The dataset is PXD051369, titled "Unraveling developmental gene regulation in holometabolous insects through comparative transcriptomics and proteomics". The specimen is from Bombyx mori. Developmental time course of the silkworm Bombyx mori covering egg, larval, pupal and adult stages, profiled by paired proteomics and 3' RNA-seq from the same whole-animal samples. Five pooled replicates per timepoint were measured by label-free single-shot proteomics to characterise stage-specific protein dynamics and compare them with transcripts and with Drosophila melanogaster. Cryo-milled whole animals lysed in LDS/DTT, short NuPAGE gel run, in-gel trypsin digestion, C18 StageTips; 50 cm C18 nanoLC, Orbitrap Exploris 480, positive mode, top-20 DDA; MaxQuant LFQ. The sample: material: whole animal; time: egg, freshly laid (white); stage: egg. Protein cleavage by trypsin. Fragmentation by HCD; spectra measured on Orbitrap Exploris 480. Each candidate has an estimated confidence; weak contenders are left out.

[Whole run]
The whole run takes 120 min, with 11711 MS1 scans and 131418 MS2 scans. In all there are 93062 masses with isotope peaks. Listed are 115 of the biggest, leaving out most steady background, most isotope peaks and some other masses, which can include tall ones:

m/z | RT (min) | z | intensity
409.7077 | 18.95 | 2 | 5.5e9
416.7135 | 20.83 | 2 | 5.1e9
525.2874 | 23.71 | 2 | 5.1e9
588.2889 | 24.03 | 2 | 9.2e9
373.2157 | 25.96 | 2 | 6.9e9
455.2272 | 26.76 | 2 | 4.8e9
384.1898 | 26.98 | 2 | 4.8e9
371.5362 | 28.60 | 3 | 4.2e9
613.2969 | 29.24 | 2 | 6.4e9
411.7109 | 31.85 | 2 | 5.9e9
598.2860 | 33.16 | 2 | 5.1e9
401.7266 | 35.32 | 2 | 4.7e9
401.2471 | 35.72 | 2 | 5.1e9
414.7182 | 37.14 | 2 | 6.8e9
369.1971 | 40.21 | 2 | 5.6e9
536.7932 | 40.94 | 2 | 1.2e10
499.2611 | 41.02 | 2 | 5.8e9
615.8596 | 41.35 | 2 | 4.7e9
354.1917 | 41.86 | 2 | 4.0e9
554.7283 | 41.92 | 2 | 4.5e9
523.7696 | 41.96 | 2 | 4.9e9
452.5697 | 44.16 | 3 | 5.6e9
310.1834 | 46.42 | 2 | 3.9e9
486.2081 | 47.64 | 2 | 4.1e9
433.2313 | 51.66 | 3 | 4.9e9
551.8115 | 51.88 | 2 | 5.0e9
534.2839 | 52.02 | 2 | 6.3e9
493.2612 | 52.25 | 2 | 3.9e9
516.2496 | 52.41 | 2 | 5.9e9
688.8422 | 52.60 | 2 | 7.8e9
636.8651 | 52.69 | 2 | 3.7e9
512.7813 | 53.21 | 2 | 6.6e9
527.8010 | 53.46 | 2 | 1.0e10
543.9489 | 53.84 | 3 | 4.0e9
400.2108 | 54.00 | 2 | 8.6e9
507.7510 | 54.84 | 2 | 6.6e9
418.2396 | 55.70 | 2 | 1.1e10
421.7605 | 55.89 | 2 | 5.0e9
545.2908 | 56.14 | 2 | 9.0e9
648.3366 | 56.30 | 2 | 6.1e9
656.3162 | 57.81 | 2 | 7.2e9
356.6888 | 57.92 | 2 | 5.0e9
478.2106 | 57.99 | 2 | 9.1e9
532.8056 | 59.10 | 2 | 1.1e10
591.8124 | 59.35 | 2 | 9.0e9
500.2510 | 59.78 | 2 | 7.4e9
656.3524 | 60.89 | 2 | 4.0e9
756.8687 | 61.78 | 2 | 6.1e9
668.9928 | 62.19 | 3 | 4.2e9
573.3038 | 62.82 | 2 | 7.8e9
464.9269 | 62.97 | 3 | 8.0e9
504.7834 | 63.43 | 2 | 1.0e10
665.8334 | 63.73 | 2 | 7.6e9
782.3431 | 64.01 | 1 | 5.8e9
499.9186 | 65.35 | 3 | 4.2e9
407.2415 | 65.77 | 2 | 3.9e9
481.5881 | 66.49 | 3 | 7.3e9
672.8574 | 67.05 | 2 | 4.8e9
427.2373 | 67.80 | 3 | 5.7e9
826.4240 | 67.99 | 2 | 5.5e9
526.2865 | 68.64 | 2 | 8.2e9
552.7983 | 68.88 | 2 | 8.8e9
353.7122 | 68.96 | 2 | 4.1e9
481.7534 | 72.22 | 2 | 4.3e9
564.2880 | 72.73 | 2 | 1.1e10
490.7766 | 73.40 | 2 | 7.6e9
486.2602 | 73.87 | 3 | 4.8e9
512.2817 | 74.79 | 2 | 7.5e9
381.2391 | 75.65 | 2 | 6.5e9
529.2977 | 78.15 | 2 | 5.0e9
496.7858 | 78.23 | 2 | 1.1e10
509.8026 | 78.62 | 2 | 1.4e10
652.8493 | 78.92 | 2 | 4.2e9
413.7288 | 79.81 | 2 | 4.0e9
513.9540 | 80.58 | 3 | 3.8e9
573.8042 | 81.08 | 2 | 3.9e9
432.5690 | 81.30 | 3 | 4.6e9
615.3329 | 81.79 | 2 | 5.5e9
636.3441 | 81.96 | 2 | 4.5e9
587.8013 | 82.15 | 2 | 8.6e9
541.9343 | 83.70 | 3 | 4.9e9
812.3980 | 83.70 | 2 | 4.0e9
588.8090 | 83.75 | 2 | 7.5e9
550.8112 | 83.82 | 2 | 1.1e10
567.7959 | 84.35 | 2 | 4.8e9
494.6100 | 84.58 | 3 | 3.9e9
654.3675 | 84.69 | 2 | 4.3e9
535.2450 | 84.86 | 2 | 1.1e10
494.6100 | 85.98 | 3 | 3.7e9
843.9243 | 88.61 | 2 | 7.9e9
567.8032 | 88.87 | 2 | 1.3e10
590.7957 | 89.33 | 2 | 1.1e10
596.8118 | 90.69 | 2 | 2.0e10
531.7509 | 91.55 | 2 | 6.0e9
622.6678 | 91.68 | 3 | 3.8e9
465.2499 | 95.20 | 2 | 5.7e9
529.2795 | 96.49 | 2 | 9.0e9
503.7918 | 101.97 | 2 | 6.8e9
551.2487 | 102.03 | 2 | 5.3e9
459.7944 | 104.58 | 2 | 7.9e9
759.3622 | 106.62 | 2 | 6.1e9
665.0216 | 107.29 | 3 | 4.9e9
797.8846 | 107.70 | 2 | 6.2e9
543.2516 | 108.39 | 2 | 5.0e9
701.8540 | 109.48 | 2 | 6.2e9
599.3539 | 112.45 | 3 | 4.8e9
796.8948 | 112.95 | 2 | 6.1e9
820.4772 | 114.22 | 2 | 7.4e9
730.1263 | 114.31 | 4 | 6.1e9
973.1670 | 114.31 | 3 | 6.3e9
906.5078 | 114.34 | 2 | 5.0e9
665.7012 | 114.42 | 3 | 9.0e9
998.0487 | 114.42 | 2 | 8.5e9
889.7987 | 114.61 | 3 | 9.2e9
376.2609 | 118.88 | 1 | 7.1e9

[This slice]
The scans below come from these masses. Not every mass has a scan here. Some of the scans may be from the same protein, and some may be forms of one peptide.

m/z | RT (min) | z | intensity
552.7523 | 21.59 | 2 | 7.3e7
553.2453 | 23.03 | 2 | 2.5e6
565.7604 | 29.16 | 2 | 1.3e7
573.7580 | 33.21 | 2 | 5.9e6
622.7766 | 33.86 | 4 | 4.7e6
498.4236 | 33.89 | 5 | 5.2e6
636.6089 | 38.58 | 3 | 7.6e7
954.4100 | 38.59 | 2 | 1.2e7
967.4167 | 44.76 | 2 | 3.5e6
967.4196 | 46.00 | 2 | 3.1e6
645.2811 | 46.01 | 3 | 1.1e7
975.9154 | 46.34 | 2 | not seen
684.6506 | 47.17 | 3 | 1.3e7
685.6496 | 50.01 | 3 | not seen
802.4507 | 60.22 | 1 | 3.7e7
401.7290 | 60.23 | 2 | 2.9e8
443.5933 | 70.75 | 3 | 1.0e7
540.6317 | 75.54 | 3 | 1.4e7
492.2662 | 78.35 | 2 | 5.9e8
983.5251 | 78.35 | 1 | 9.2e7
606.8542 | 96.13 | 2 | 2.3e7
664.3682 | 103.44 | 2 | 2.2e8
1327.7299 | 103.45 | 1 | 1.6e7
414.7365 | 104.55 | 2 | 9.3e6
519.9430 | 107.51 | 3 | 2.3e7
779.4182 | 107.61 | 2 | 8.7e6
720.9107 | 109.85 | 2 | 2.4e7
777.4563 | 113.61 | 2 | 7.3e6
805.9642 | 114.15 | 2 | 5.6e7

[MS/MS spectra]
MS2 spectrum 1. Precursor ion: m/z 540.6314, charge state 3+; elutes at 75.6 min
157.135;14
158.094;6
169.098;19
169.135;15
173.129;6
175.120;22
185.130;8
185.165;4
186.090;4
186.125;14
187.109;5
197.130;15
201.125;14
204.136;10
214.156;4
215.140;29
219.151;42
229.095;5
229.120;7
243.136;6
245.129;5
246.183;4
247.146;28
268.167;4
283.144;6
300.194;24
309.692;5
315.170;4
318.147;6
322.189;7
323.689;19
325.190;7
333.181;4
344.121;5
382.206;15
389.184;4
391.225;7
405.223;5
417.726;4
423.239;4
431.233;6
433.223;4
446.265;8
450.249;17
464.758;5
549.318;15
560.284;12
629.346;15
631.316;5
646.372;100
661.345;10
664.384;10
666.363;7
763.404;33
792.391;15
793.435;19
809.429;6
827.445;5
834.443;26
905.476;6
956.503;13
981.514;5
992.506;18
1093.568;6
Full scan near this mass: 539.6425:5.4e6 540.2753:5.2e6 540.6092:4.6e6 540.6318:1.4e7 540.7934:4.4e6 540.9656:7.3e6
Matches: {"EIVK[+57.0215]HYFPVQFR": "65%", "none of these": "35%"}
Protein: 30K protein 8 (100146102, H9J4M4), if the peptide is right
Labelled peaks: 646.37 -> y5, 215.14 -> a2, 175.12 -> y1, 323.69 -> y5²⁺, 793.44 -> y6, 450.25 -> y3, 549.32 -> y4, 629.35 -> y5-NH3, 956.50 -> y7, 664.38 -> b5, 322.19 -> y2, 325.19 -> PVQ internal, 1093.57 -> y8, 809.43 -> b6-H2O, 158.09 -> y1-NH3, 243.14 -> b2, 827.45 -> b6, 405.22 -> b6-H2O²⁺, 433.22 -> y3-NH3

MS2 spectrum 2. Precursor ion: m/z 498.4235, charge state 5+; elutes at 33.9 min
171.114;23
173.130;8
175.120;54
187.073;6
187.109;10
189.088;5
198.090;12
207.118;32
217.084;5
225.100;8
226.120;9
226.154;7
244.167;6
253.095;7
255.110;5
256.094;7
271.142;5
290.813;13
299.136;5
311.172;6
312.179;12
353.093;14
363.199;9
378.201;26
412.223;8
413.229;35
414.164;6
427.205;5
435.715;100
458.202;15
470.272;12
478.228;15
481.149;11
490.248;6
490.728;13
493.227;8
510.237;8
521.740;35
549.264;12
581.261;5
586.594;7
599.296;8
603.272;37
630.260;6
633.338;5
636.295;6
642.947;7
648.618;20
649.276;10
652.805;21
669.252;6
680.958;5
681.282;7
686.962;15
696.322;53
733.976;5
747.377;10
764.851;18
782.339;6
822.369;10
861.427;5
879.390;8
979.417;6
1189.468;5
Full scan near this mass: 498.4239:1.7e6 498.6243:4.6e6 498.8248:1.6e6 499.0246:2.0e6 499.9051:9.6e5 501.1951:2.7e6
Matches: {"LGTGTDGENDHSVYGDDRADTHR": "99%"}
Protein: a variant or close relative of 30K protein 8 (100146102, H9J4M4)
Labelled peaks: 435.72 -> y7²⁺, 175.12 -> y1, 696.32 -> y12²⁺, 603.27 -> y10²⁺, 521.74 -> y9²⁺, 413.23 -> y3, 207.12 -> y3²⁺, 378.20 -> y6²⁺, 171.11 -> b2, 652.81 -> y11²⁺, 648.62 -> y17³⁺, 764.85 -> y13²⁺, 458.20 -> DDRA internal, 686.96 -> y18³⁺, 290.81 -> y7³⁺, 312.18 -> y2, 187.11 -> SV internal, 822.37 -> y14²⁺, 510.24 -> y13³⁺, 225.10 -> HS internal, 493.23 -> y8²⁺, 412.22 -> b5-H2O, 879.39 -> y15²⁺, 599.30 -> y5, 586.59 -> y15³⁺, 253.10 -> DH internal, 187.07 -> GE internal, 311.17 -> b4-H2O, 244.17 -> a3, 217.08 -> TD internal, 427.21 -> y7-NH3²⁺, 189.09 -> TD-CO internal

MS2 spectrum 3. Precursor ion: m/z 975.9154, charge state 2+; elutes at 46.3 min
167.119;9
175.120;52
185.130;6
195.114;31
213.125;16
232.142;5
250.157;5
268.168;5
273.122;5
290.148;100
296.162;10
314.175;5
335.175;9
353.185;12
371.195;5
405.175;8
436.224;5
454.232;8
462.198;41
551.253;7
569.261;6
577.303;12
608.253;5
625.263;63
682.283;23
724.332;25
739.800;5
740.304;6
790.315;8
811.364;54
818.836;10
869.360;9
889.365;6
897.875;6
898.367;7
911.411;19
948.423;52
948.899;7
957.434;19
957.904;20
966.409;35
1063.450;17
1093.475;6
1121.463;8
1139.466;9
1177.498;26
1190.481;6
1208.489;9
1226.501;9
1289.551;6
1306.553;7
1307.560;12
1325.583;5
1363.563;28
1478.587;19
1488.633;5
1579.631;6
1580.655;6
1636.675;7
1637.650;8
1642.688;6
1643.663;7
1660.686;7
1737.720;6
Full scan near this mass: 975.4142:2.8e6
Matches: {"[+43.0058]-LGTGTDGENDHSVYGDDR": "85%", "none of these": "15%"}
Protein: a variant or close relative of 30K protein 8 (100146102, H9J4M4)
Labelled peaks: 290.15 -> y2, 625.26 -> y5, 811.36 -> y7, 948.42 -> y8, 175.12 -> y1, 462.20 -> y4, 1363.56 -> y12, 1177.50 -> y10, 724.33 -> y6, 682.28 -> y12²⁺, 1478.59 -> y13, 1063.45 -> y9, 818.84 -> y15²⁺, 869.36 -> y16²⁺, 405.18 -> y3, 790.32 -> y14²⁺, 1636.68 -> y15, 1643.66 -> b16-H2O, 1306.55 -> y11, 1579.63 -> y14, 740.30 -> y13²⁺ isotope, 889.37 -> y17-NH3²⁺, 1737.72 -> y16, 897.88 -> y17²⁺, 739.80 -> y13²⁺, 273.12 -> y2-NH3

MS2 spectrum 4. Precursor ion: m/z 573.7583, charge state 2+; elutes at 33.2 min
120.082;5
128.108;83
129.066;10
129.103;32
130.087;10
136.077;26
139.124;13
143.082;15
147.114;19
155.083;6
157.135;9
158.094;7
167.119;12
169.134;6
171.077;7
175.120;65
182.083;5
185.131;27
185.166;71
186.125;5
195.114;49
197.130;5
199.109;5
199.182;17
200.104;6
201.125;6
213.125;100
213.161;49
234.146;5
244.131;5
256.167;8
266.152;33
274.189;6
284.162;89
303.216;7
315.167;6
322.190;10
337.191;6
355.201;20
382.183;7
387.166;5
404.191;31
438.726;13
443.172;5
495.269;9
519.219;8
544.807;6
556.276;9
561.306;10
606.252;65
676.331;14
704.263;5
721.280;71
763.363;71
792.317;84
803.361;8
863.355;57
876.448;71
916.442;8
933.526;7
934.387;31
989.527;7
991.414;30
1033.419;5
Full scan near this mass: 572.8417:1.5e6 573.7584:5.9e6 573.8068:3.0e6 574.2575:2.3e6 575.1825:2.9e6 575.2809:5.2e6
Matches: {"[+42.0106]-LGAAADSDNDR": "85%", "none of these": "15%"}
Protein: a variant or close relative of 30K protein 8 (100146102, H9J4M4)
Labelled peaks: 213.13 -> b2, 284.16 -> b3, 792.32 -> y7, 128.11 -> a1, 721.28 -> y6, 175.12 -> y1, 606.25 -> y5, 863.36 -> y8, 195.11 -> b2-H2O, 266.15 -> b3-H2O, 404.19 -> y3, 934.39 -> y9, 991.41 -> y10, 185.13 -> a2, 355.20 -> b4, 143.08 -> AA internal, 129.07 -> GA internal, 256.17 -> a3, 519.22 -> y4, 158.09 -> y1-NH3, 337.19 -> b4-H2O, 200.10 -> GAA internal, 387.17 -> y3-NH3

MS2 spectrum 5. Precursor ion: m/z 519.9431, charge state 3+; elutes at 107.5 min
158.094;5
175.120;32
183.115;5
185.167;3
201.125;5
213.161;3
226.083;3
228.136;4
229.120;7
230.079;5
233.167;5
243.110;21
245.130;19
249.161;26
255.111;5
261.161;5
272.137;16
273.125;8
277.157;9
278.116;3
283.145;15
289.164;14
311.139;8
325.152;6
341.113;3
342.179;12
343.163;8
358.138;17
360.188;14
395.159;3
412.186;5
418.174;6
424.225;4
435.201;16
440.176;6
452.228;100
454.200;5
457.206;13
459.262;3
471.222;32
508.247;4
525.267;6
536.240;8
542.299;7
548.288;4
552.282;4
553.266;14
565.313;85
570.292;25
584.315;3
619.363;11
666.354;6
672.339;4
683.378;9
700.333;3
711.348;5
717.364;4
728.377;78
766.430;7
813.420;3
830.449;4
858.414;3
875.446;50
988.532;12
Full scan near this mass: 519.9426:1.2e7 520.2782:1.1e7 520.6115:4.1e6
Matches: {"LDNQVLFYIYNR": "99%"}
Protein: a variant or close relative of 30K protein 8 (100146102, H9J4M4)
Labelled peaks: 452.23 -> y3, 565.31 -> y4, 728.38 -> y5, 875.45 -> y6, 471.22 -> b4, 175.12 -> y1, 249.16 -> YI-CO internal, 570.29 -> b5, 243.11 -> NQ internal, 358.14 -> DNQ internal, 435.20 -> y3-NH3, 272.14 -> y2-NH3, 283.15 -> FY-CO internal, 289.16 -> y2, 553.27 -> b5-NH3, 457.21 -> DNQV internal, 342.18 -> NQV internal, 988.53 -> y7, 683.38 -> b6, 277.16 -> YI internal, 311.14 -> FY internal, 343.16 -> b3, 229.12 -> b2, 542.30 -> a5, 325.15 -> b3-H2O, 666.35 -> b6-NH3, 233.17 -> LF-CO internal, 261.16 -> LF internal, 201.13 -> a2, 158.09 -> y1-NH3, 230.08 -> DN internal, 711.35 -> y5-NH3, 454.20 -> b4-NH3, 830.45 -> b7, 424.23 -> LFY internal, 552.28 -> b5-H2O, 228.14 -> QV internal, 548.29 -> y4-NH3, 813.42 -> b7-NH3, 213.16 -> VL internal, 185.17 -> VL-CO internal, 278.12 -> YN internal, 858.41 -> y6-NH3

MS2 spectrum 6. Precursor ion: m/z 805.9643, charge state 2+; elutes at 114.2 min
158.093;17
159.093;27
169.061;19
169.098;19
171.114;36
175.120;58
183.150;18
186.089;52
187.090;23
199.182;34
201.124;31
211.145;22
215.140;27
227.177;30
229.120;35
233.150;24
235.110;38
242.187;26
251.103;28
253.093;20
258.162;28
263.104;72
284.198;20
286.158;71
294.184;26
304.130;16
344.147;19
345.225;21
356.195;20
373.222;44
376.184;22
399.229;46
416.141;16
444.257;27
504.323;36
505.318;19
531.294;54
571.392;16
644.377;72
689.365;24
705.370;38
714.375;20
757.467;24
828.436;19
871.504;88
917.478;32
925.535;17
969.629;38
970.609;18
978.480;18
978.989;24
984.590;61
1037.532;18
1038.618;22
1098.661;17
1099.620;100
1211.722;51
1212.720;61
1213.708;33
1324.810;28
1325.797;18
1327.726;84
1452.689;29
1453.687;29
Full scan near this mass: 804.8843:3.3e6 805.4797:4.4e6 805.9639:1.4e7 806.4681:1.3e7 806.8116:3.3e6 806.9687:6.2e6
Matches: {"GLIDLDINILSAPTR": "99%"}
Protein: 30K protein 8 (100146102, H9J4M4)
Labelled peaks: 1099.62 -> y10, 871.50 -> y8, 1327.73 -> y12, 644.38 -> y6, 1212.72 -> y11, 984.59 -> y9, 175.12 -> y1, 531.29 -> y5, 399.23 -> b4, 373.22 -> y3, 171.11 -> b2, 258.16 -> y2-H2O, 444.26 -> y4, 757.47 -> y7, 356.20 -> y3-NH3, 284.20 -> b3, 344.15 -> DLD internal, 158.09 -> y1-NH3

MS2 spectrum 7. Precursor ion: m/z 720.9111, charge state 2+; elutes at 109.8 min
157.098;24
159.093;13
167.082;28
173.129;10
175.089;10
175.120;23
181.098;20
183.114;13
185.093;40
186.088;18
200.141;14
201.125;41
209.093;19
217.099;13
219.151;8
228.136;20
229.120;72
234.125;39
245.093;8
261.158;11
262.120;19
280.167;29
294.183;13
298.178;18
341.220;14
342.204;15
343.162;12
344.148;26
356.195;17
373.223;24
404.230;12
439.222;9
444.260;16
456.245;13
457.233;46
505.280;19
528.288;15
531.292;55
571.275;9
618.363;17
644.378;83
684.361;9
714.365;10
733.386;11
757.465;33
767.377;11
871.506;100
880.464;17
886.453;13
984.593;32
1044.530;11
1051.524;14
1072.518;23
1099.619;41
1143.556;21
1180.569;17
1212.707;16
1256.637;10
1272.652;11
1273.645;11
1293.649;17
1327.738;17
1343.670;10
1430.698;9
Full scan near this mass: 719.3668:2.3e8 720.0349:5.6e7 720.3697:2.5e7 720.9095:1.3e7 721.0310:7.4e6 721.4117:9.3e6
Relative to scan 6, the neutral mass is about 170.11 Da lighter. The peaks in common include scan 6's y5, y6, y7, y8, y9, y10, y11 and y12. Shifted by that mass: scan 6's b4 to 229.12 (b2 here).
Matches: {"IDLDINILSAPTR": "99%"}
Protein: 30K protein 8 (100146102, H9J4M4)
Labelled peaks: 871.51 -> y8, 644.38 -> y6, 229.12 -> b2, 531.29 -> y5, 457.23 -> b4, 201.13 -> a2, 1099.62 -> y10, 757.47 -> y7, 984.59 -> y9, 344.15 -> DLD internal, 373.22 -> y3, 175.12 -> y1, 228.14 -> IN internal, 356.20 -> y3-NH3, 1327.74 -> y12, 444.26 -> y4, 1212.71 -> y11, 342.20 -> b3, 341.22 -> INI internal, 200.14 -> IN-CO internal, 456.25 -> LDIN internal, 343.16 -> DIN internal, 439.22 -> b4-H2O, 684.36 -> b6

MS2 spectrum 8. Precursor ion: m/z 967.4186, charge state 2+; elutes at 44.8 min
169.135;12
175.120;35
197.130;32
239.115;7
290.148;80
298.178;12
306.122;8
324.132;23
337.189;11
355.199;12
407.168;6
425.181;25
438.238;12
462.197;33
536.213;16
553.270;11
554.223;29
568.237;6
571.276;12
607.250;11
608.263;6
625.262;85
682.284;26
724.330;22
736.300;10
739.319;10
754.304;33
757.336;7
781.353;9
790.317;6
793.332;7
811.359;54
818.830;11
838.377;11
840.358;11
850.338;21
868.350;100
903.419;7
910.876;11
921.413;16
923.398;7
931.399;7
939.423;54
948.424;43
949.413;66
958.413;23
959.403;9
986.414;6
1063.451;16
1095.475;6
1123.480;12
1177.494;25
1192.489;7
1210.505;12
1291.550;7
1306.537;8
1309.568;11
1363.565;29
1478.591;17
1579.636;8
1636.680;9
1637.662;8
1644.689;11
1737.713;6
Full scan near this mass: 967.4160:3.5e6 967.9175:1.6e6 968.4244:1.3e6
Matches: {"[+26.0157]-LGTGTDGENDHSVYGDDR": "40%", "none of these": "60%"}
Protein: a variant or close relative of 30K protein 8 (100146102, H9J4M4), if the peptide is right
Labelled peaks: 625.26 -> y5, 290.15 -> y2, 811.36 -> y7, 948.42 -> y8, 175.12 -> y1, 462.20 -> y4, 197.13 -> b2, 1363.57 -> y12, 682.28 -> y12²⁺, 1177.49 -> y10, 958.41 -> parent-H2O²⁺, 724.33 -> y6, 1478.59 -> y13, 1063.45 -> y9, 169.14 -> a2, 298.18 -> b3, 571.28 -> b6, 1123.48 -> b11, 1210.51 -> b12, 355.20 -> b4, 438.24 -> b5-H2O, 818.83 -> y15²⁺, 553.27 -> b6-H2O, 607.25 -> y5-H2O, 1309.57 -> b13, 337.19 -> b4-H2O, 1644.69 -> b16, 1579.64 -> y14, 1306.54 -> y11, 931.40 -> y8-NH3, 1192.49 -> b12-H2O, 757.34 -> b8, 790.32 -> y14²⁺, 1095.48 -> a11, 986.41 -> b10, 1737.71 -> y16

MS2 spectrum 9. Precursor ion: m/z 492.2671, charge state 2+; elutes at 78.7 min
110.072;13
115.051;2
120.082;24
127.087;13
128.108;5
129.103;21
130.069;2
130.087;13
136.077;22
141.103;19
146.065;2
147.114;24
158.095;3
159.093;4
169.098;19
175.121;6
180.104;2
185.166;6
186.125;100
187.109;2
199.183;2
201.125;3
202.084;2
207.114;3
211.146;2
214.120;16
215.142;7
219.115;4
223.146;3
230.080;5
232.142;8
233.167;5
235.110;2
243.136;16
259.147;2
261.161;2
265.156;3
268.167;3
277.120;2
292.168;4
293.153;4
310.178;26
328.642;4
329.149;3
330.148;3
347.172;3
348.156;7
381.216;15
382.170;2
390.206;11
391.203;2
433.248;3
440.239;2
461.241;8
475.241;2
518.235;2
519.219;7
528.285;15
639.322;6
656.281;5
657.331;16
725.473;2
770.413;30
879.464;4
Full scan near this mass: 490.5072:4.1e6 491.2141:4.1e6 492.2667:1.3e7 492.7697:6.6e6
Matches: {"NVLEFAYK": "99%"}
Protein: 30K protein 8 (100146102, H9J4M4)
Labelled peaks: 186.13 -> a2, 770.41 -> y6, 310.18 -> y2, 147.11 -> y1, 120.08 -> immonium F, 136.08 -> immonium Y, 129.10 -> y1-H2O, 243.14 -> LE internal, 214.12 -> b2, 657.33 -> y5, 528.29 -> y4, 381.22 -> y3, 130.09 -> y1-NH3, 390.21 -> LEF internal, 461.24 -> LEFA internal, 215.14 -> LE-CO internal, 348.16 -> EFA internal, 639.32 -> y5-H2O, 219.12 -> FA internal, 292.17 -> y2-H2O, 293.15 -> y2-NH3, 330.15 -> EFA-H2O internal, 207.11 -> AY-CO internal, 277.12 -> EF internal, 235.11 -> AY internal

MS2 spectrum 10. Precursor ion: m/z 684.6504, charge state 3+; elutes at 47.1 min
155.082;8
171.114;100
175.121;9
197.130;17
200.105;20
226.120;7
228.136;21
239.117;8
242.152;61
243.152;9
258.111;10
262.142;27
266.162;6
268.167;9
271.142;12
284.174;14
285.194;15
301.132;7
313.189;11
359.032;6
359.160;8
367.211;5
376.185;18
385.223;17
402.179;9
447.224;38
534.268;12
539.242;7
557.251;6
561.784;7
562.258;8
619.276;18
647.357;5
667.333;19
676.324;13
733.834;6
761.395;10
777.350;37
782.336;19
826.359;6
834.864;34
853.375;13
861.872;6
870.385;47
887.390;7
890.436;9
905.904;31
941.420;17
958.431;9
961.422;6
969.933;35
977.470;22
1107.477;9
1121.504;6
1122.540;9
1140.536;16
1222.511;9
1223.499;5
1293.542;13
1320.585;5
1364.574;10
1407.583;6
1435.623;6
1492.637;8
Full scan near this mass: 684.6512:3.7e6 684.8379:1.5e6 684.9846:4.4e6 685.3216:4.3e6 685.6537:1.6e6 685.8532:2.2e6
Matches: {"LGAAADSDNDRIAYGDANDK": "99%"}
Protein: a variant or close relative of 30K protein 8 (100146102, H9J4M4)
Labelled peaks: 171.11 -> b2, 242.15 -> b3, 870.39 -> y16²⁺, 447.22 -> y4, 777.35 -> y14²⁺, 969.93 -> y19²⁺, 834.86 -> y15²⁺, 905.90 -> y17²⁺, 262.14 -> y2, 200.11 -> GAA internal, 782.34 -> y7, 619.28 -> y6, 376.19 -> y3, 385.22 -> DRI internal, 941.42 -> y18²⁺, 285.19 -> a4, 676.32 -> y12²⁺, 853.38 -> y8, 271.14 -> GAAA internal, 313.19 -> b4, 258.11 -> AAD internal, 359.16 -> y3-NH3, 887.39 -> b18-NH3²⁺, 301.13 -> y6-H2O²⁺, 561.78 -> y10²⁺, 826.36 -> y15-NH3²⁺, 733.83 -> y13²⁺, 961.42 -> y19-NH3²⁺, 861.87 -> y16-NH3²⁺

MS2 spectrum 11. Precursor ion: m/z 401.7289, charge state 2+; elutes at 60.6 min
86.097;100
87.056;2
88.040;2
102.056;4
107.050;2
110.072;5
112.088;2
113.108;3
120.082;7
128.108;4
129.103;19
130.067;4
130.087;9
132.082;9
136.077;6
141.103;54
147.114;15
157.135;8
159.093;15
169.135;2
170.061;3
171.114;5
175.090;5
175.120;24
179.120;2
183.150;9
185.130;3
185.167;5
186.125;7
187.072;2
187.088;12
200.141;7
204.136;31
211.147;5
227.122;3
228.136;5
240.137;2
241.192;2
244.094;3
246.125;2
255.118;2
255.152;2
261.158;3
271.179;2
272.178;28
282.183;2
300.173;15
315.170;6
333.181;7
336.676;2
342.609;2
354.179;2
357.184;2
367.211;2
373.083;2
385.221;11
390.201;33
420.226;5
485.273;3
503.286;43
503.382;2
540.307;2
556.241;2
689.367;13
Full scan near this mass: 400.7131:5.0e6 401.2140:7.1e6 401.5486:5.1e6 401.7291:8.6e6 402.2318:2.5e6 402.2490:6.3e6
Matches: {"LWIGEGK": "99%"}
Protein: 30K protein 8 (100146102, H9J4M4)
Labelled peaks: 86.10 -> immonium L/I, 503.29 -> y5, 390.20 -> y4, 204.14 -> y2, 272.18 -> a2, 129.10 -> y1-H2O, 147.11 -> y1, 300.17 -> b2, 159.09 -> immonium W, 689.37 -> y6, 187.09 -> y4-NH3²⁺, 130.09 -> y1-NH3, 333.18 -> y3, 186.13 -> y2-H2O, 315.17 -> y3-H2O, 171.11 -> IG internal, 102.06 -> immonium E, 485.27 -> y5-H2O, 244.09 -> GEG internal, 336.68 -> y6-NH3²⁺, 187.07 -> GE internal

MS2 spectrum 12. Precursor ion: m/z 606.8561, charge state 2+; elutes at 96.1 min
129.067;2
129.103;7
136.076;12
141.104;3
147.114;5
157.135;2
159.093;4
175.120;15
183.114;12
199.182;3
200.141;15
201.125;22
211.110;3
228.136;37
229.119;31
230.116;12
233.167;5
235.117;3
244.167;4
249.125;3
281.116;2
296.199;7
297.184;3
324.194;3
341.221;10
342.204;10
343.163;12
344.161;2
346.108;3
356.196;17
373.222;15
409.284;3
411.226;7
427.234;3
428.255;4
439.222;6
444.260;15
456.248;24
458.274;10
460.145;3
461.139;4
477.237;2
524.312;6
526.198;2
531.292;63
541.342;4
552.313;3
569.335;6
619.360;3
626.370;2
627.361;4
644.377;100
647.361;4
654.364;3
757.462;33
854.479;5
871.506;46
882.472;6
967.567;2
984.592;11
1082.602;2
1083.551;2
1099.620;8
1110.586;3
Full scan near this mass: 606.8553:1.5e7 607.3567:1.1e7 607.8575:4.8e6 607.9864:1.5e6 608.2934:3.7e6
Relative to scan 7, this peptide measures about 228.11 Da lighter. Shared peaks include that scan's y3, y4, y5, y6, y7, y8, y9 and y10. Moved by the same mass: that scan's b6 to 456.25 (b4 here).
Matches: {"LDINILSAPTR": "99%"}
Protein: 30K protein 8 (100146102, H9J4M4)
Labelled peaks: 644.38 -> y6, 531.29 -> y5, 871.51 -> y8, 228.14 -> IN internal, 757.46 -> y7, 229.12 -> b2, 456.25 -> b4, 201.13 -> a2, 356.20 -> y3-NH3, 444.26 -> y4, 175.12 -> y1, 200.14 -> IN-CO internal, 373.22 -> y3, 343.16 -> DIN internal, 984.59 -> y9, 341.22 -> INI internal, 342.20 -> b3, 1099.62 -> y10, 569.34 -> b5, 439.22 -> b4-NH3, 854.48 -> y8-NH3, 541.34 -> a5, 428.26 -> a4, 324.19 -> b3-H2O, 427.23 -> y4-NH3, 211.11 -> b2-H2O, 626.37 -> y6-H2O, 967.57 -> y9-NH3, 1082.60 -> y10-NH3

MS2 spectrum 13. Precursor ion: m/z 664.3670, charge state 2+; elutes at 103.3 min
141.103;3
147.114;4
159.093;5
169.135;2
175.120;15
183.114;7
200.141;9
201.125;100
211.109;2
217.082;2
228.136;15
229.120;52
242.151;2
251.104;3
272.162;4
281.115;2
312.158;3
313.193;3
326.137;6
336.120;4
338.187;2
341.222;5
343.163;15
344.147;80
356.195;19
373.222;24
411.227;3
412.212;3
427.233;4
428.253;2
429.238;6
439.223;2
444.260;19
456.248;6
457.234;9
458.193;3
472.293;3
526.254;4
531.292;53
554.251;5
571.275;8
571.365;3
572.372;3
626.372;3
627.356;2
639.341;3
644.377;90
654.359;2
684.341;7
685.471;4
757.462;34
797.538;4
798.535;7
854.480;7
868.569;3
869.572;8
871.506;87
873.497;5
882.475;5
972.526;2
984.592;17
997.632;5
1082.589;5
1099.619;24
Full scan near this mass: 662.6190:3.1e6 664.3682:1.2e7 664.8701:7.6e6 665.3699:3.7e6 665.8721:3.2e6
Against scan 7, the neutral mass is about 113.09 Da lighter. The peaks in common include that scan's y3, y4, y5, y6, y7, y8, y9 and y10. Shifted by that mass: that scan's b3 to 229.12 (b2 here), b4 to 344.15 (b3 here), b6 to 571.28 (b5 here).
Matches: {"DLDINILSAPTR": "99%"}
Protein: 30K protein 8 (100146102, H9J4M4)
Labelled peaks: 201.13 -> a2, 644.38 -> y6, 871.51 -> y8, 344.15 -> b3, 531.29 -> y5, 229.12 -> b2, 757.46 -> y7, 1099.62 -> y10, 373.22 -> y3, 356.20 -> y3-NH3, 444.26 -> y4, 984.59 -> y9, 228.14 -> IN internal, 343.16 -> DIN internal, 175.12 -> y1, 457.23 -> b4, 200.14 -> IN-CO internal, 571.28 -> b5, 854.48 -> y8-NH3, 456.25 -> LDIN internal, 429.24 -> a4, 326.14 -> b3-H2O, 554.25 -> b5-NH3, 341.22 -> INI internal, 1082.59 -> y10-NH3, 272.16 -> LSA internal, 427.23 -> y4-NH3, 626.37 -> y6-H2O, 439.22 -> b4-H2O, 627.36 -> y6-NH3, 428.25 -> NILS internal, 211.11 -> b2-H2O

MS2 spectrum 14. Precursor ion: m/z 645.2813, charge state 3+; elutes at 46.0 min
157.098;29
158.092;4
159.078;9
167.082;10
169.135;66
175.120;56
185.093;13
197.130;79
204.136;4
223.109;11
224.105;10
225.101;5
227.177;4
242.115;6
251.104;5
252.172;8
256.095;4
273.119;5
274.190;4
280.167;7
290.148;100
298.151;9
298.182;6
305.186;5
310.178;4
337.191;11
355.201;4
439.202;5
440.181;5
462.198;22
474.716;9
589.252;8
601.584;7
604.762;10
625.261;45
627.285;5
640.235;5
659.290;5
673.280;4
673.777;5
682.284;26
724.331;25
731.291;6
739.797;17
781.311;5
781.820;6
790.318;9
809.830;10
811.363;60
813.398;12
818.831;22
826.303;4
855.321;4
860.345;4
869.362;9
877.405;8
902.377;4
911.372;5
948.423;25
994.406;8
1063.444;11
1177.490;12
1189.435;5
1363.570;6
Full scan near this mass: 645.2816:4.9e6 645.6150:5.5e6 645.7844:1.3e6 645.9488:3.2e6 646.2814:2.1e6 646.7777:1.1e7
Against scan 3, the neutral mass is about 16.99 Da lighter. Recurring here: that scan's y9, y10, y12, y12²⁺, y13²⁺, y14²⁺, y15²⁺ and y16²⁺.
Matches: {"[+26.0157]-LGTGTDGENDHSVYGDDR": "85%", "none of these": "15%"}
Protein: a variant or close relative of 30K protein 8 (100146102, H9J4M4)
Labelled peaks: 290.15 -> y2, 197.13 -> b2, 169.14 -> a2, 811.36 -> y7, 175.12 -> y1, 625.26 -> y5, 682.28 -> y12²⁺, 948.42 -> y8, 724.33 -> y6, 462.20 -> y4, 818.83 -> y15²⁺, 739.80 -> y13²⁺, 1177.49 -> y10, 1063.44 -> y9, 337.19 -> b4-H2O, 809.83 -> y15-H2O²⁺, 474.72 -> y8²⁺, 790.32 -> y14²⁺, 869.36 -> y16²⁺, 159.08 -> GT internal, 589.25 -> y10²⁺, 280.17 -> b3-H2O, 781.82 -> y14-H2O²⁺ isotope, 298.18 -> b3, 731.29 -> y13-NH3²⁺, 1363.57 -> y12, 781.31 -> y14-H2O²⁺, 225.10 -> HS internal, 673.78 -> y12-NH3²⁺, 273.12 -> y2-NH3, 860.35 -> y16-H2O²⁺, 355.20 -> b4, 158.09 -> y1-NH3, 673.28 -> y12-H2O²⁺

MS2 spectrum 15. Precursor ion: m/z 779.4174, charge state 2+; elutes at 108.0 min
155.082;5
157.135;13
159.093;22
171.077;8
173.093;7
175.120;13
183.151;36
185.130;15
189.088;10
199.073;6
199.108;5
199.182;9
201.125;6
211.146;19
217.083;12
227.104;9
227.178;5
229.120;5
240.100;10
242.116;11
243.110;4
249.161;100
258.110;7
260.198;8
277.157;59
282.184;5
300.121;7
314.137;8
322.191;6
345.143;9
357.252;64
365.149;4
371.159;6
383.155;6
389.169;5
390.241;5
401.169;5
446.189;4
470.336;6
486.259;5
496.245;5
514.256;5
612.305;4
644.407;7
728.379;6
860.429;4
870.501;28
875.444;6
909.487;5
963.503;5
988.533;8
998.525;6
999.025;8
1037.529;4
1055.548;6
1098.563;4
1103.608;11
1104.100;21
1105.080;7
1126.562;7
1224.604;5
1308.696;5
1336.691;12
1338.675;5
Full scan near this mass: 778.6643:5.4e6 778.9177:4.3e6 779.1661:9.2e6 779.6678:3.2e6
Same neutral mass as scan 5, at another charge. Shared peaks include scan 5's b2, y1, y5, y6 and y7.
Matches: {"LDNQVLFYIYNR": "90%"}
Protein: a variant or close relative of 30K protein 8 (100146102, H9J4M4)
Labelled peaks: 175.12 -> y1, 988.53 -> y7, 201.13 -> a2, 728.38 -> y5, 875.44 -> y6, 486.26 -> y7-NH3²⁺, 229.12 -> b2

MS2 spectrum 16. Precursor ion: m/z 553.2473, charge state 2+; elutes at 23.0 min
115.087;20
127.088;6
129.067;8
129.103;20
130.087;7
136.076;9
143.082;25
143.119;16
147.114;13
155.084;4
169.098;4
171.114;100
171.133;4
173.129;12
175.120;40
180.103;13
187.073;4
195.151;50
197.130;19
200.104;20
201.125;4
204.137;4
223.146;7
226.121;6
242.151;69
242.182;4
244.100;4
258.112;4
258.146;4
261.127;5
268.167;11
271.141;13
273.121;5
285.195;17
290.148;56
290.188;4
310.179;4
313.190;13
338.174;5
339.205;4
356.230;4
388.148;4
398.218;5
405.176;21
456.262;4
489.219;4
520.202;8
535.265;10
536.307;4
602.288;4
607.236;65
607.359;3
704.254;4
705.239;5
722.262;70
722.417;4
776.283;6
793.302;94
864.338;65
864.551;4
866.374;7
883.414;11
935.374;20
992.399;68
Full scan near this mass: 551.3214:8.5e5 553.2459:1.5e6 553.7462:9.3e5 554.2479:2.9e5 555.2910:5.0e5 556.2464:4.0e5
Against scan 10, this peptide measures about 946.45 Da lighter. The peaks in common include scan 10's b2, b3 and b4.
Matches: {"LGAAADSDN[+0.9840]DR": "99%"}
Protein: a variant or close relative of 30K protein 8 (100146102, H9J4M4)
Labelled peaks: 171.11 -> b2, 793.30 -> y7, 722.26 -> y6, 242.15 -> b3, 992.40 -> y10, 607.24 -> y5, 864.34 -> y8, 290.15 -> y2, 175.12 -> y1, 143.08 -> AA internal, 405.18 -> y3, 115.09 -> AA-CO internal, 935.37 -> y9, 200.10 -> GAA internal, 285.20 -> a4, 143.12 -> a2, 271.14 -> GAAA internal, 313.19 -> b4, 129.07 -> GA internal, 520.20 -> y4, 705.24 -> y6-NH3, 273.12 -> y2-NH3, 388.15 -> y3-NH3, 187.07 -> AD internal, 258.11 -> AAD internal, 704.25 -> y6-H2O

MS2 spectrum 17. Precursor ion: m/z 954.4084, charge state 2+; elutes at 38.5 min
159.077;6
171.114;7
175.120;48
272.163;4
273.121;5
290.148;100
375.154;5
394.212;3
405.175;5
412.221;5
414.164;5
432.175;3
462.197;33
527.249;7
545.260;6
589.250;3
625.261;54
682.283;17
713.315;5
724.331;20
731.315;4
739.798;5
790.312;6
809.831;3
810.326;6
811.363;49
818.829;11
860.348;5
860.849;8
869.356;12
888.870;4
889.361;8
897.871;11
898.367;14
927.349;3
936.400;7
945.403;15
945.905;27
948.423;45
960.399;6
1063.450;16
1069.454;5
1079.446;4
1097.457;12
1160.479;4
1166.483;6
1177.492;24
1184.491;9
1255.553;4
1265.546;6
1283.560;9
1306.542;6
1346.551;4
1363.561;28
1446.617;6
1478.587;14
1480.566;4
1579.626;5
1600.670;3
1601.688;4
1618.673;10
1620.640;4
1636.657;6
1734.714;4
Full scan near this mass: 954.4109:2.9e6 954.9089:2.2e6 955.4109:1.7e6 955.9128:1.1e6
Relative to scan 14, this peptide measures about 26.02 Da lighter. Recurring here: that scan's y9, y10, y10²⁺, y12, y12²⁺, y13²⁺, y15²⁺ and y16²⁺. Shifted by that mass: that scan's b2 to 171.11, b3 to 272.16.
Matches: {"LGTGTDGENDHSVYGDDR": "99%"}
Protein: a variant or close relative of 30K protein 8 (100146102, H9J4M4)
Labelled peaks: 290.15 -> y2, 625.26 -> y5, 811.36 -> y7, 175.12 -> y1, 948.42 -> y8, 462.20 -> y4, 1363.56 -> y12, 945.91 -> parent-H2O²⁺ isotope, 1177.49 -> y10, 724.33 -> y6, 682.28 -> y12²⁺, 1063.45 -> y9, 945.40 -> parent-H2O²⁺, 1478.59 -> y13, 898.37 -> y17²⁺ isotope, 1097.46 -> b11, 869.36 -> y16²⁺, 897.87 -> y17²⁺, 818.83 -> y15²⁺, 1618.67 -> b16, 1184.49 -> b12, 1283.56 -> b13, 889.36 -> y17-NH3²⁺, 860.85 -> y16-NH3²⁺, 527.25 -> b6-H2O, 171.11 -> b2, 159.08 -> GT internal, 1446.62 -> b14, 1265.55 -> b13-H2O, 960.40 -> b10, 810.33 -> y15-NH3²⁺, 1306.54 -> y11, 1166.48 -> b12-H2O, 1636.66 -> y15, 545.26 -> b6, 375.15 -> TGTD internal, 1069.45 -> a11, 405.18 -> y3, 860.35 -> y16-H2O²⁺, 412.22 -> b5-H2O, 273.12 -> y2-NH3, 1579.63 -> y14, 739.80 -> y13²⁺, 713.32 -> b8-H2O, 888.87 -> y17-H2O²⁺, 272.16 -> b3, 1079.45 -> b11-H2O, 1600.67 -> b16-H2O, 589.25 -> y10²⁺

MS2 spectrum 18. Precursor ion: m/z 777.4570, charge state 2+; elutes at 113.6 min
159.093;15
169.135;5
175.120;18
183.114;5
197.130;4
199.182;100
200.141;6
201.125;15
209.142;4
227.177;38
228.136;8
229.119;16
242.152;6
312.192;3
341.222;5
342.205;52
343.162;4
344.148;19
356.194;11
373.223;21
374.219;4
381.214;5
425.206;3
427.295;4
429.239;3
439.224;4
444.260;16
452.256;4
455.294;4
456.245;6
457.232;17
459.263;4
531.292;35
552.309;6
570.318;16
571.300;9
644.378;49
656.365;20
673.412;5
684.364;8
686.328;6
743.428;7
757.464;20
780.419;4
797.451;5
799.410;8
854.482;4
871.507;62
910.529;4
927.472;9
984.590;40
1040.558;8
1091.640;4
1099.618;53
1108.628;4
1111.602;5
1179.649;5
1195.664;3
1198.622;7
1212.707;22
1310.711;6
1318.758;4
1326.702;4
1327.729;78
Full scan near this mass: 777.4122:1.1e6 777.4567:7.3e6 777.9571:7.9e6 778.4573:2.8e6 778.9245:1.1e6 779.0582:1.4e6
Relative to scan 6, this peptide measures about 57.01 Da lighter. Shared peaks include scan 6's y5, y6, y7, y8, y9, y10, y11 and y12. Moved by the same mass: that scan's b3 to 227.18 (b2 here), b4 to 342.21 (b3 here).
Matches: {"LIDLDINILSAPTR": "99%"}
Protein: 30K protein 8 (100146102, H9J4M4)
Labelled peaks: 199.18 -> a2, 1327.73 -> y12, 871.51 -> y8, 1099.62 -> y10, 342.21 -> b3, 644.38 -> y6, 984.59 -> y9, 227.18 -> b2, 531.29 -> y5, 1212.71 -> y11, 373.22 -> y3, 757.46 -> y7, 344.15 -> DLD internal, 175.12 -> y1, 457.23 -> IDLD internal, 570.32 -> b5, 444.26 -> y4, 229.12 -> ID internal, 201.13 -> LS internal, 356.19 -> y3-NH3, 228.14 -> IN internal, 1310.71 -> y12-NH3, 200.14 -> IN-CO internal, 552.31 -> b5-H2O, 456.25 -> LDIN internal, 341.22 -> INI internal, 797.45 -> b7, 183.11 -> LS-H2O internal, 343.16 -> DIN internal, 455.29 -> b4, 854.48 -> y8-NH3, 910.53 -> b8, 427.30 -> a4, 780.42 -> b7-NH3

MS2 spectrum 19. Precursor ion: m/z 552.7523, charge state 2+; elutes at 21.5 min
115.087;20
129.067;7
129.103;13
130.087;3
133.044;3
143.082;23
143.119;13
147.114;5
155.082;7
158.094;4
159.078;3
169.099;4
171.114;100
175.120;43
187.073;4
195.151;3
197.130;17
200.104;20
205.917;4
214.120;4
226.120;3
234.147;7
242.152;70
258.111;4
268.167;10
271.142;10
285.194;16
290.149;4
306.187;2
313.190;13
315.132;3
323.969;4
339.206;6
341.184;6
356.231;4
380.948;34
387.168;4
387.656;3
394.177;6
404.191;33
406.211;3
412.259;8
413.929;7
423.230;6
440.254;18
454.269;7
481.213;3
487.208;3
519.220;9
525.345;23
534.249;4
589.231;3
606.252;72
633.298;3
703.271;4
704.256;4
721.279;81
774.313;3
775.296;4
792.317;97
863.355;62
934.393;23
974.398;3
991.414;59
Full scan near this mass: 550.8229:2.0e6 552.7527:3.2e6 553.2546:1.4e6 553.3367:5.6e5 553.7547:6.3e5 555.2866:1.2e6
Relative to scan 16, this peptide measures about 0.99 Da lighter. Recurring here: that scan's b2, b3, b4, y1 and y2. Shifted by that mass: that scan's y3 to 404.19, y4 to 519.22, y5 to 606.25, y6 to 721.28, y7 to 792.32.
Matches: {"LGAAADSDNDR": "99%"}
Protein: a variant or close relative of 30K protein 8 (100146102, H9J4M4)
Labelled peaks: 171.11 -> b2, 792.32 -> y7, 721.28 -> y6, 606.25 -> y5, 242.15 -> b3, 863.36 -> y8, 991.41 -> y10, 175.12 -> y1, 404.19 -> y3, 143.08 -> AA internal, 934.39 -> y9, 115.09 -> AA-CO internal, 200.10 -> GAA internal, 285.19 -> a4, 143.12 -> a2, 313.19 -> b4, 271.14 -> GAAA internal, 519.22 -> y4, 129.07 -> GA internal, 387.17 -> y3-NH3, 158.09 -> y1-NH3, 775.30 -> y7-NH3, 703.27 -> y6-H2O, 214.12 -> AAA internal, 187.07 -> AD internal, 290.15 -> y2, 704.26 -> y6-NH3, 258.11 -> AAD internal, 589.23 -> y5-NH3, 487.21 -> y10-H2O²⁺, 774.31 -> y7-H2O, 159.08 -> AD-CO internal, 387.66 -> y7-H2O²⁺

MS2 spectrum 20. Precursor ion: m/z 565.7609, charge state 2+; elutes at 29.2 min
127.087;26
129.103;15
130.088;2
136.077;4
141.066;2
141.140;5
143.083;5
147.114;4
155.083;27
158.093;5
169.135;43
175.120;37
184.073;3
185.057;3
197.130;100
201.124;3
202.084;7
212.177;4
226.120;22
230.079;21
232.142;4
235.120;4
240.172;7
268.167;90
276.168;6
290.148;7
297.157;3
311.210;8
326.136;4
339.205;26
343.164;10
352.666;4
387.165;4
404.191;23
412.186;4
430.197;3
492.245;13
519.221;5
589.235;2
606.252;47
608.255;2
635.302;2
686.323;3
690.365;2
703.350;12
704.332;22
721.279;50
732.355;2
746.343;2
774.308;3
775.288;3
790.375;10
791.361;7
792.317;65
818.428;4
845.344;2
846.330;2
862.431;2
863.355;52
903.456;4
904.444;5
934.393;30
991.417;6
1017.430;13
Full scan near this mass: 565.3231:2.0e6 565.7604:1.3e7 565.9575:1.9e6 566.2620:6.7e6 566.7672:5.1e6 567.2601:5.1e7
Relative to scan 19, this peptide measures about 26.02 Da heavier. Shared peaks include scan 19's y3, y4, y5, y6, y7, y8, y9 and y10. Moved by the same mass: that scan's b2 to 197.13, b3 to 268.17, b4 to 339.21.
Matches: {"[+26.0157]-LGAAADSDNDR": "90%"}
Protein: a variant or close relative of 30K protein 8 (100146102, H9J4M4)
Labelled peaks: 197.13 -> b2, 268.17 -> b3, 792.32 -> y7, 863.36 -> y8, 721.28 -> y6, 606.25 -> y5, 169.14 -> a2, 175.12 -> y1, 934.39 -> y9, 339.21 -> b4, 404.19 -> y3, 230.08 -> DN internal, 311.21 -> a4, 290.15 -> y2, 240.17 -> a3, 202.08 -> DN-CO internal, 991.42 -> y10, 519.22 -> y4, 143.08 -> AA internal, 158.09 -> y1-NH3, 387.17 -> y3-NH3, 774.31 -> y7-H2O, 775.29 -> y7-NH3, 845.34 -> y8-H2O, 846.33 -> y8-NH3

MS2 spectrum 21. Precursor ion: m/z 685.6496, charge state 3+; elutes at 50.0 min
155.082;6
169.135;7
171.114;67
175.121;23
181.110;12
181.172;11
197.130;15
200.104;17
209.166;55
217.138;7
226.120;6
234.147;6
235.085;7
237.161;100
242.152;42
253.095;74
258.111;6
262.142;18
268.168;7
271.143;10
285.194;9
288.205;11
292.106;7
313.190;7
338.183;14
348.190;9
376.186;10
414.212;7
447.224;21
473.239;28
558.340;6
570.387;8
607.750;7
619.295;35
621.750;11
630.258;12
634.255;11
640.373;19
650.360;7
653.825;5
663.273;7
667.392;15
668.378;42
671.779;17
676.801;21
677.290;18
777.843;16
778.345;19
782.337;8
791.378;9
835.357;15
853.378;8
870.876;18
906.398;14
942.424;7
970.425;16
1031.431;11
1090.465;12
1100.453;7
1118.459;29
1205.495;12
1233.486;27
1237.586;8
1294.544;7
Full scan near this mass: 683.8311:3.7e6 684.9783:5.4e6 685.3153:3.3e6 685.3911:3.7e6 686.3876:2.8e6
Matches: {"LGAAADSDN[+0.9840]DRIAYGDANDK picked at isotope +2": "90%"}
Protein: a variant or close relative of 30K protein 8 (100146102, H9J4M4)
Labelled peaks: 171.11 -> b2, 242.15 -> b3, 619.30 -> y11²⁺, 447.22 -> y4, 778.35 -> y14²⁺ isotope, 870.88 -> y16²⁺, 262.14 -> y2, 200.10 -> GAA internal, 777.84 -> y14²⁺, 970.43 -> y19²⁺, 835.36 -> y15²⁺, 906.40 -> y17²⁺, 376.19 -> y3, 271.14 -> GAAA internal, 285.19 -> a4, 1237.59 -> y11, 853.38 -> y8, 782.34 -> y7, 313.19 -> b4, 258.11 -> AAD internal

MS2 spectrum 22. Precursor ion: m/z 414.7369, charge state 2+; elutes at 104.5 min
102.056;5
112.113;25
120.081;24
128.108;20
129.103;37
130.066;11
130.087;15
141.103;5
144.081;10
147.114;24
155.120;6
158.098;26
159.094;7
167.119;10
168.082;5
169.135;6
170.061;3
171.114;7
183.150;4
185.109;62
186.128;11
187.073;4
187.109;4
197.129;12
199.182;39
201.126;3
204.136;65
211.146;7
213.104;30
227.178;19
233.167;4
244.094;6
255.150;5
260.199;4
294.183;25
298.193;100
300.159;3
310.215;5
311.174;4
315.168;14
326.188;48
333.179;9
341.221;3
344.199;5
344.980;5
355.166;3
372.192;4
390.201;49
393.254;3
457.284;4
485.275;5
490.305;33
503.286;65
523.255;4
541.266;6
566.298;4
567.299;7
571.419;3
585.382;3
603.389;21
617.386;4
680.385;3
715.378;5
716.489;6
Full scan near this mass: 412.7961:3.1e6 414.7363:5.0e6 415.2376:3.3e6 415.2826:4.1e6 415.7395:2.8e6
Compared with scan 11, the neutral mass is about 26.02 Da heavier. Shared peaks include scan 11's y1, y2, y3, y4 and y5. Moved by the same mass: scan 11's b2 to 326.19.
Matches: {"[+26.0157]-LWIGEGK": "75%", "none of these": "25%"}
Protein: 30K protein 8 (100146102, H9J4M4), if the peptide is right
Labelled peaks: 298.19 -> a2, 503.29 -> y5, 204.14 -> y2, 390.20 -> y4, 326.19 -> b2, 129.10 -> y1-H2O, 112.11 -> a1, 147.11 -> y1, 130.09 -> y1-NH3, 315.17 -> y3-H2O, 333.18 -> y3, 159.09 -> immonium W, 171.11 -> IG internal, 244.09 -> GEG internal, 102.06 -> immonium E, 485.28 -> y5-H2O, 187.07 -> GE internal, 372.19 -> y4-H2O, 187.11 -> y2-NH3, 300.16 -> IGE internal

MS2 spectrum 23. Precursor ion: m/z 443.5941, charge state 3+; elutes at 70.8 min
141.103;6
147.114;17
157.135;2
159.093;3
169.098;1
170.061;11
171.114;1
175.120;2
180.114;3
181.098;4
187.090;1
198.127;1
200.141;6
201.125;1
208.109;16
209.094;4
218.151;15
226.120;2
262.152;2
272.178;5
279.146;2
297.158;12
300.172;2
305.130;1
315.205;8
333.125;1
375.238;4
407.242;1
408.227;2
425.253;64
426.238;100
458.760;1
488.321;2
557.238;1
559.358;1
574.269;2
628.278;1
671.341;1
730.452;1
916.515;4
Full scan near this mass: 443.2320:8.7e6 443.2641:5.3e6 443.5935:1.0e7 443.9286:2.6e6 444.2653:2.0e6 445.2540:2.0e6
Matches: {"LWIGEGK[+57.0215]EIVK": "35%", "none of these": "65%"}
Protein: 30K protein 8 (100146102, H9J4M4), if the peptide is right
Labelled peaks: 147.11 -> y1, 272.18 -> a2, 916.52 -> y8, 159.09 -> immonium W, 300.17 -> b2, 730.45 -> y6, 458.76 -> y8²⁺

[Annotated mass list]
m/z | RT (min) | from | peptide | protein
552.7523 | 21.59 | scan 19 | LGAAADSDNDR | a variant or close relative of 30K protein 8 (H9J4M4)
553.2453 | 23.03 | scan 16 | LGAAADSDN[+0.9840]DR | a variant or close relative of 30K protein 8 (H9J4M4)
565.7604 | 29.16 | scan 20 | [+26.0157]-LGAAADSDNDR | a variant or close relative of 30K protein 8 (H9J4M4)
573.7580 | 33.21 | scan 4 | [+42.0106]-LGAAADSDNDR | a variant or close relative of 30K protein 8 (H9J4M4)
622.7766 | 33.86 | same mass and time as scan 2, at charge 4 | LGTGTDGENDHSVYGDDRADTHR | a variant or close relative of 30K protein 8 (H9J4M4)
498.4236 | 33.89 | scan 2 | LGTGTDGENDHSVYGDDRADTHR | a variant or close relative of 30K protein 8 (H9J4M4)
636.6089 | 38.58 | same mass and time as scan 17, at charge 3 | LGTGTDGENDHSVYGDDR | a variant or close relative of 30K protein 8 (H9J4M4)
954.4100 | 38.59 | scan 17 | LGTGTDGENDHSVYGDDR | a variant or close relative of 30K protein 8 (H9J4M4)
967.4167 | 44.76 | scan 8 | [+26.0157]-LGTGTDGENDHSVYGDDR (only a guess) | a variant or close relative of 30K protein 8 (H9J4M4), if the peptide is right
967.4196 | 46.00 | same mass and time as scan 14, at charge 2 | [+26.0157]-LGTGTDGENDHSVYGDDR | a variant or close relative of 30K protein 8 (H9J4M4)
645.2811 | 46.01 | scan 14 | [+26.0157]-LGTGTDGENDHSVYGDDR | a variant or close relative of 30K protein 8 (H9J4M4)
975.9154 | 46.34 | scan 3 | [+43.0058]-LGTGTDGENDHSVYGDDR | a variant or close relative of 30K protein 8 (H9J4M4)
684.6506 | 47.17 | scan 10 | LGAAADSDNDRIAYGDANDK | a variant or close relative of 30K protein 8 (H9J4M4)
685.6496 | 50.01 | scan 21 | LGAAADSDN[+0.9840]DRIAYGDANDK picked at isotope +2 | a variant or close relative of 30K protein 8 (H9J4M4)
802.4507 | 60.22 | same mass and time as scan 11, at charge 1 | LWIGEGK | 30K protein 8 (H9J4M4)
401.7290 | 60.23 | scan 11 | LWIGEGK | 30K protein 8 (H9J4M4)
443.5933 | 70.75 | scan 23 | LWIGEGK[+57.0215]EIVK (only a guess) | 30K protein 8 (H9J4M4), if the peptide is right
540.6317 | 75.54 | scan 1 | EIVK[+57.0215]HYFPVQFR (uncertain) | 30K protein 8 (H9J4M4), if the peptide is right
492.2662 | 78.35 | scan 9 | NVLEFAYK | 30K protein 8 (H9J4M4)
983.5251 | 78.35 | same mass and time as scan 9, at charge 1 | NVLEFAYK | 30K protein 8 (H9J4M4)
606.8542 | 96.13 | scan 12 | LDINILSAPTR | 30K protein 8 (H9J4M4)
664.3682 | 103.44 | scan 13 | DLDINILSAPTR | 30K protein 8 (H9J4M4)
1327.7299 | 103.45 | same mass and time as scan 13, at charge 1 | DLDINILSAPTR | 30K protein 8 (H9J4M4)
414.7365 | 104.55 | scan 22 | [+26.0157]-LWIGEGK (uncertain) | 30K protein 8 (H9J4M4), if the peptide is right
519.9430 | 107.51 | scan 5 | LDNQVLFYIYNR | a variant or close relative of 30K protein 8 (H9J4M4)
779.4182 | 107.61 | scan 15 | LDNQVLFYIYNR | a variant or close relative of 30K protein 8 (H9J4M4)
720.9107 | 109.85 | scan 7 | IDLDINILSAPTR | 30K protein 8 (H9J4M4)
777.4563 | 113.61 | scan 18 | LIDLDINILSAPTR | 30K protein 8 (H9J4M4)
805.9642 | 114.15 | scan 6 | GLIDLDINILSAPTR | 30K protein 8 (H9J4M4)

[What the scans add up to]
- Scans 2, 3, 4, 5, 6, 7, 9, 10, 11, 12, 13, 14, 15, 16, 17, 18, 19, 20 and 21: 12 peptides of 30K protein 8 (100146102, H9J4M4) or of its close relatives. Scans 1, 8, 22 and 23 may belong here too.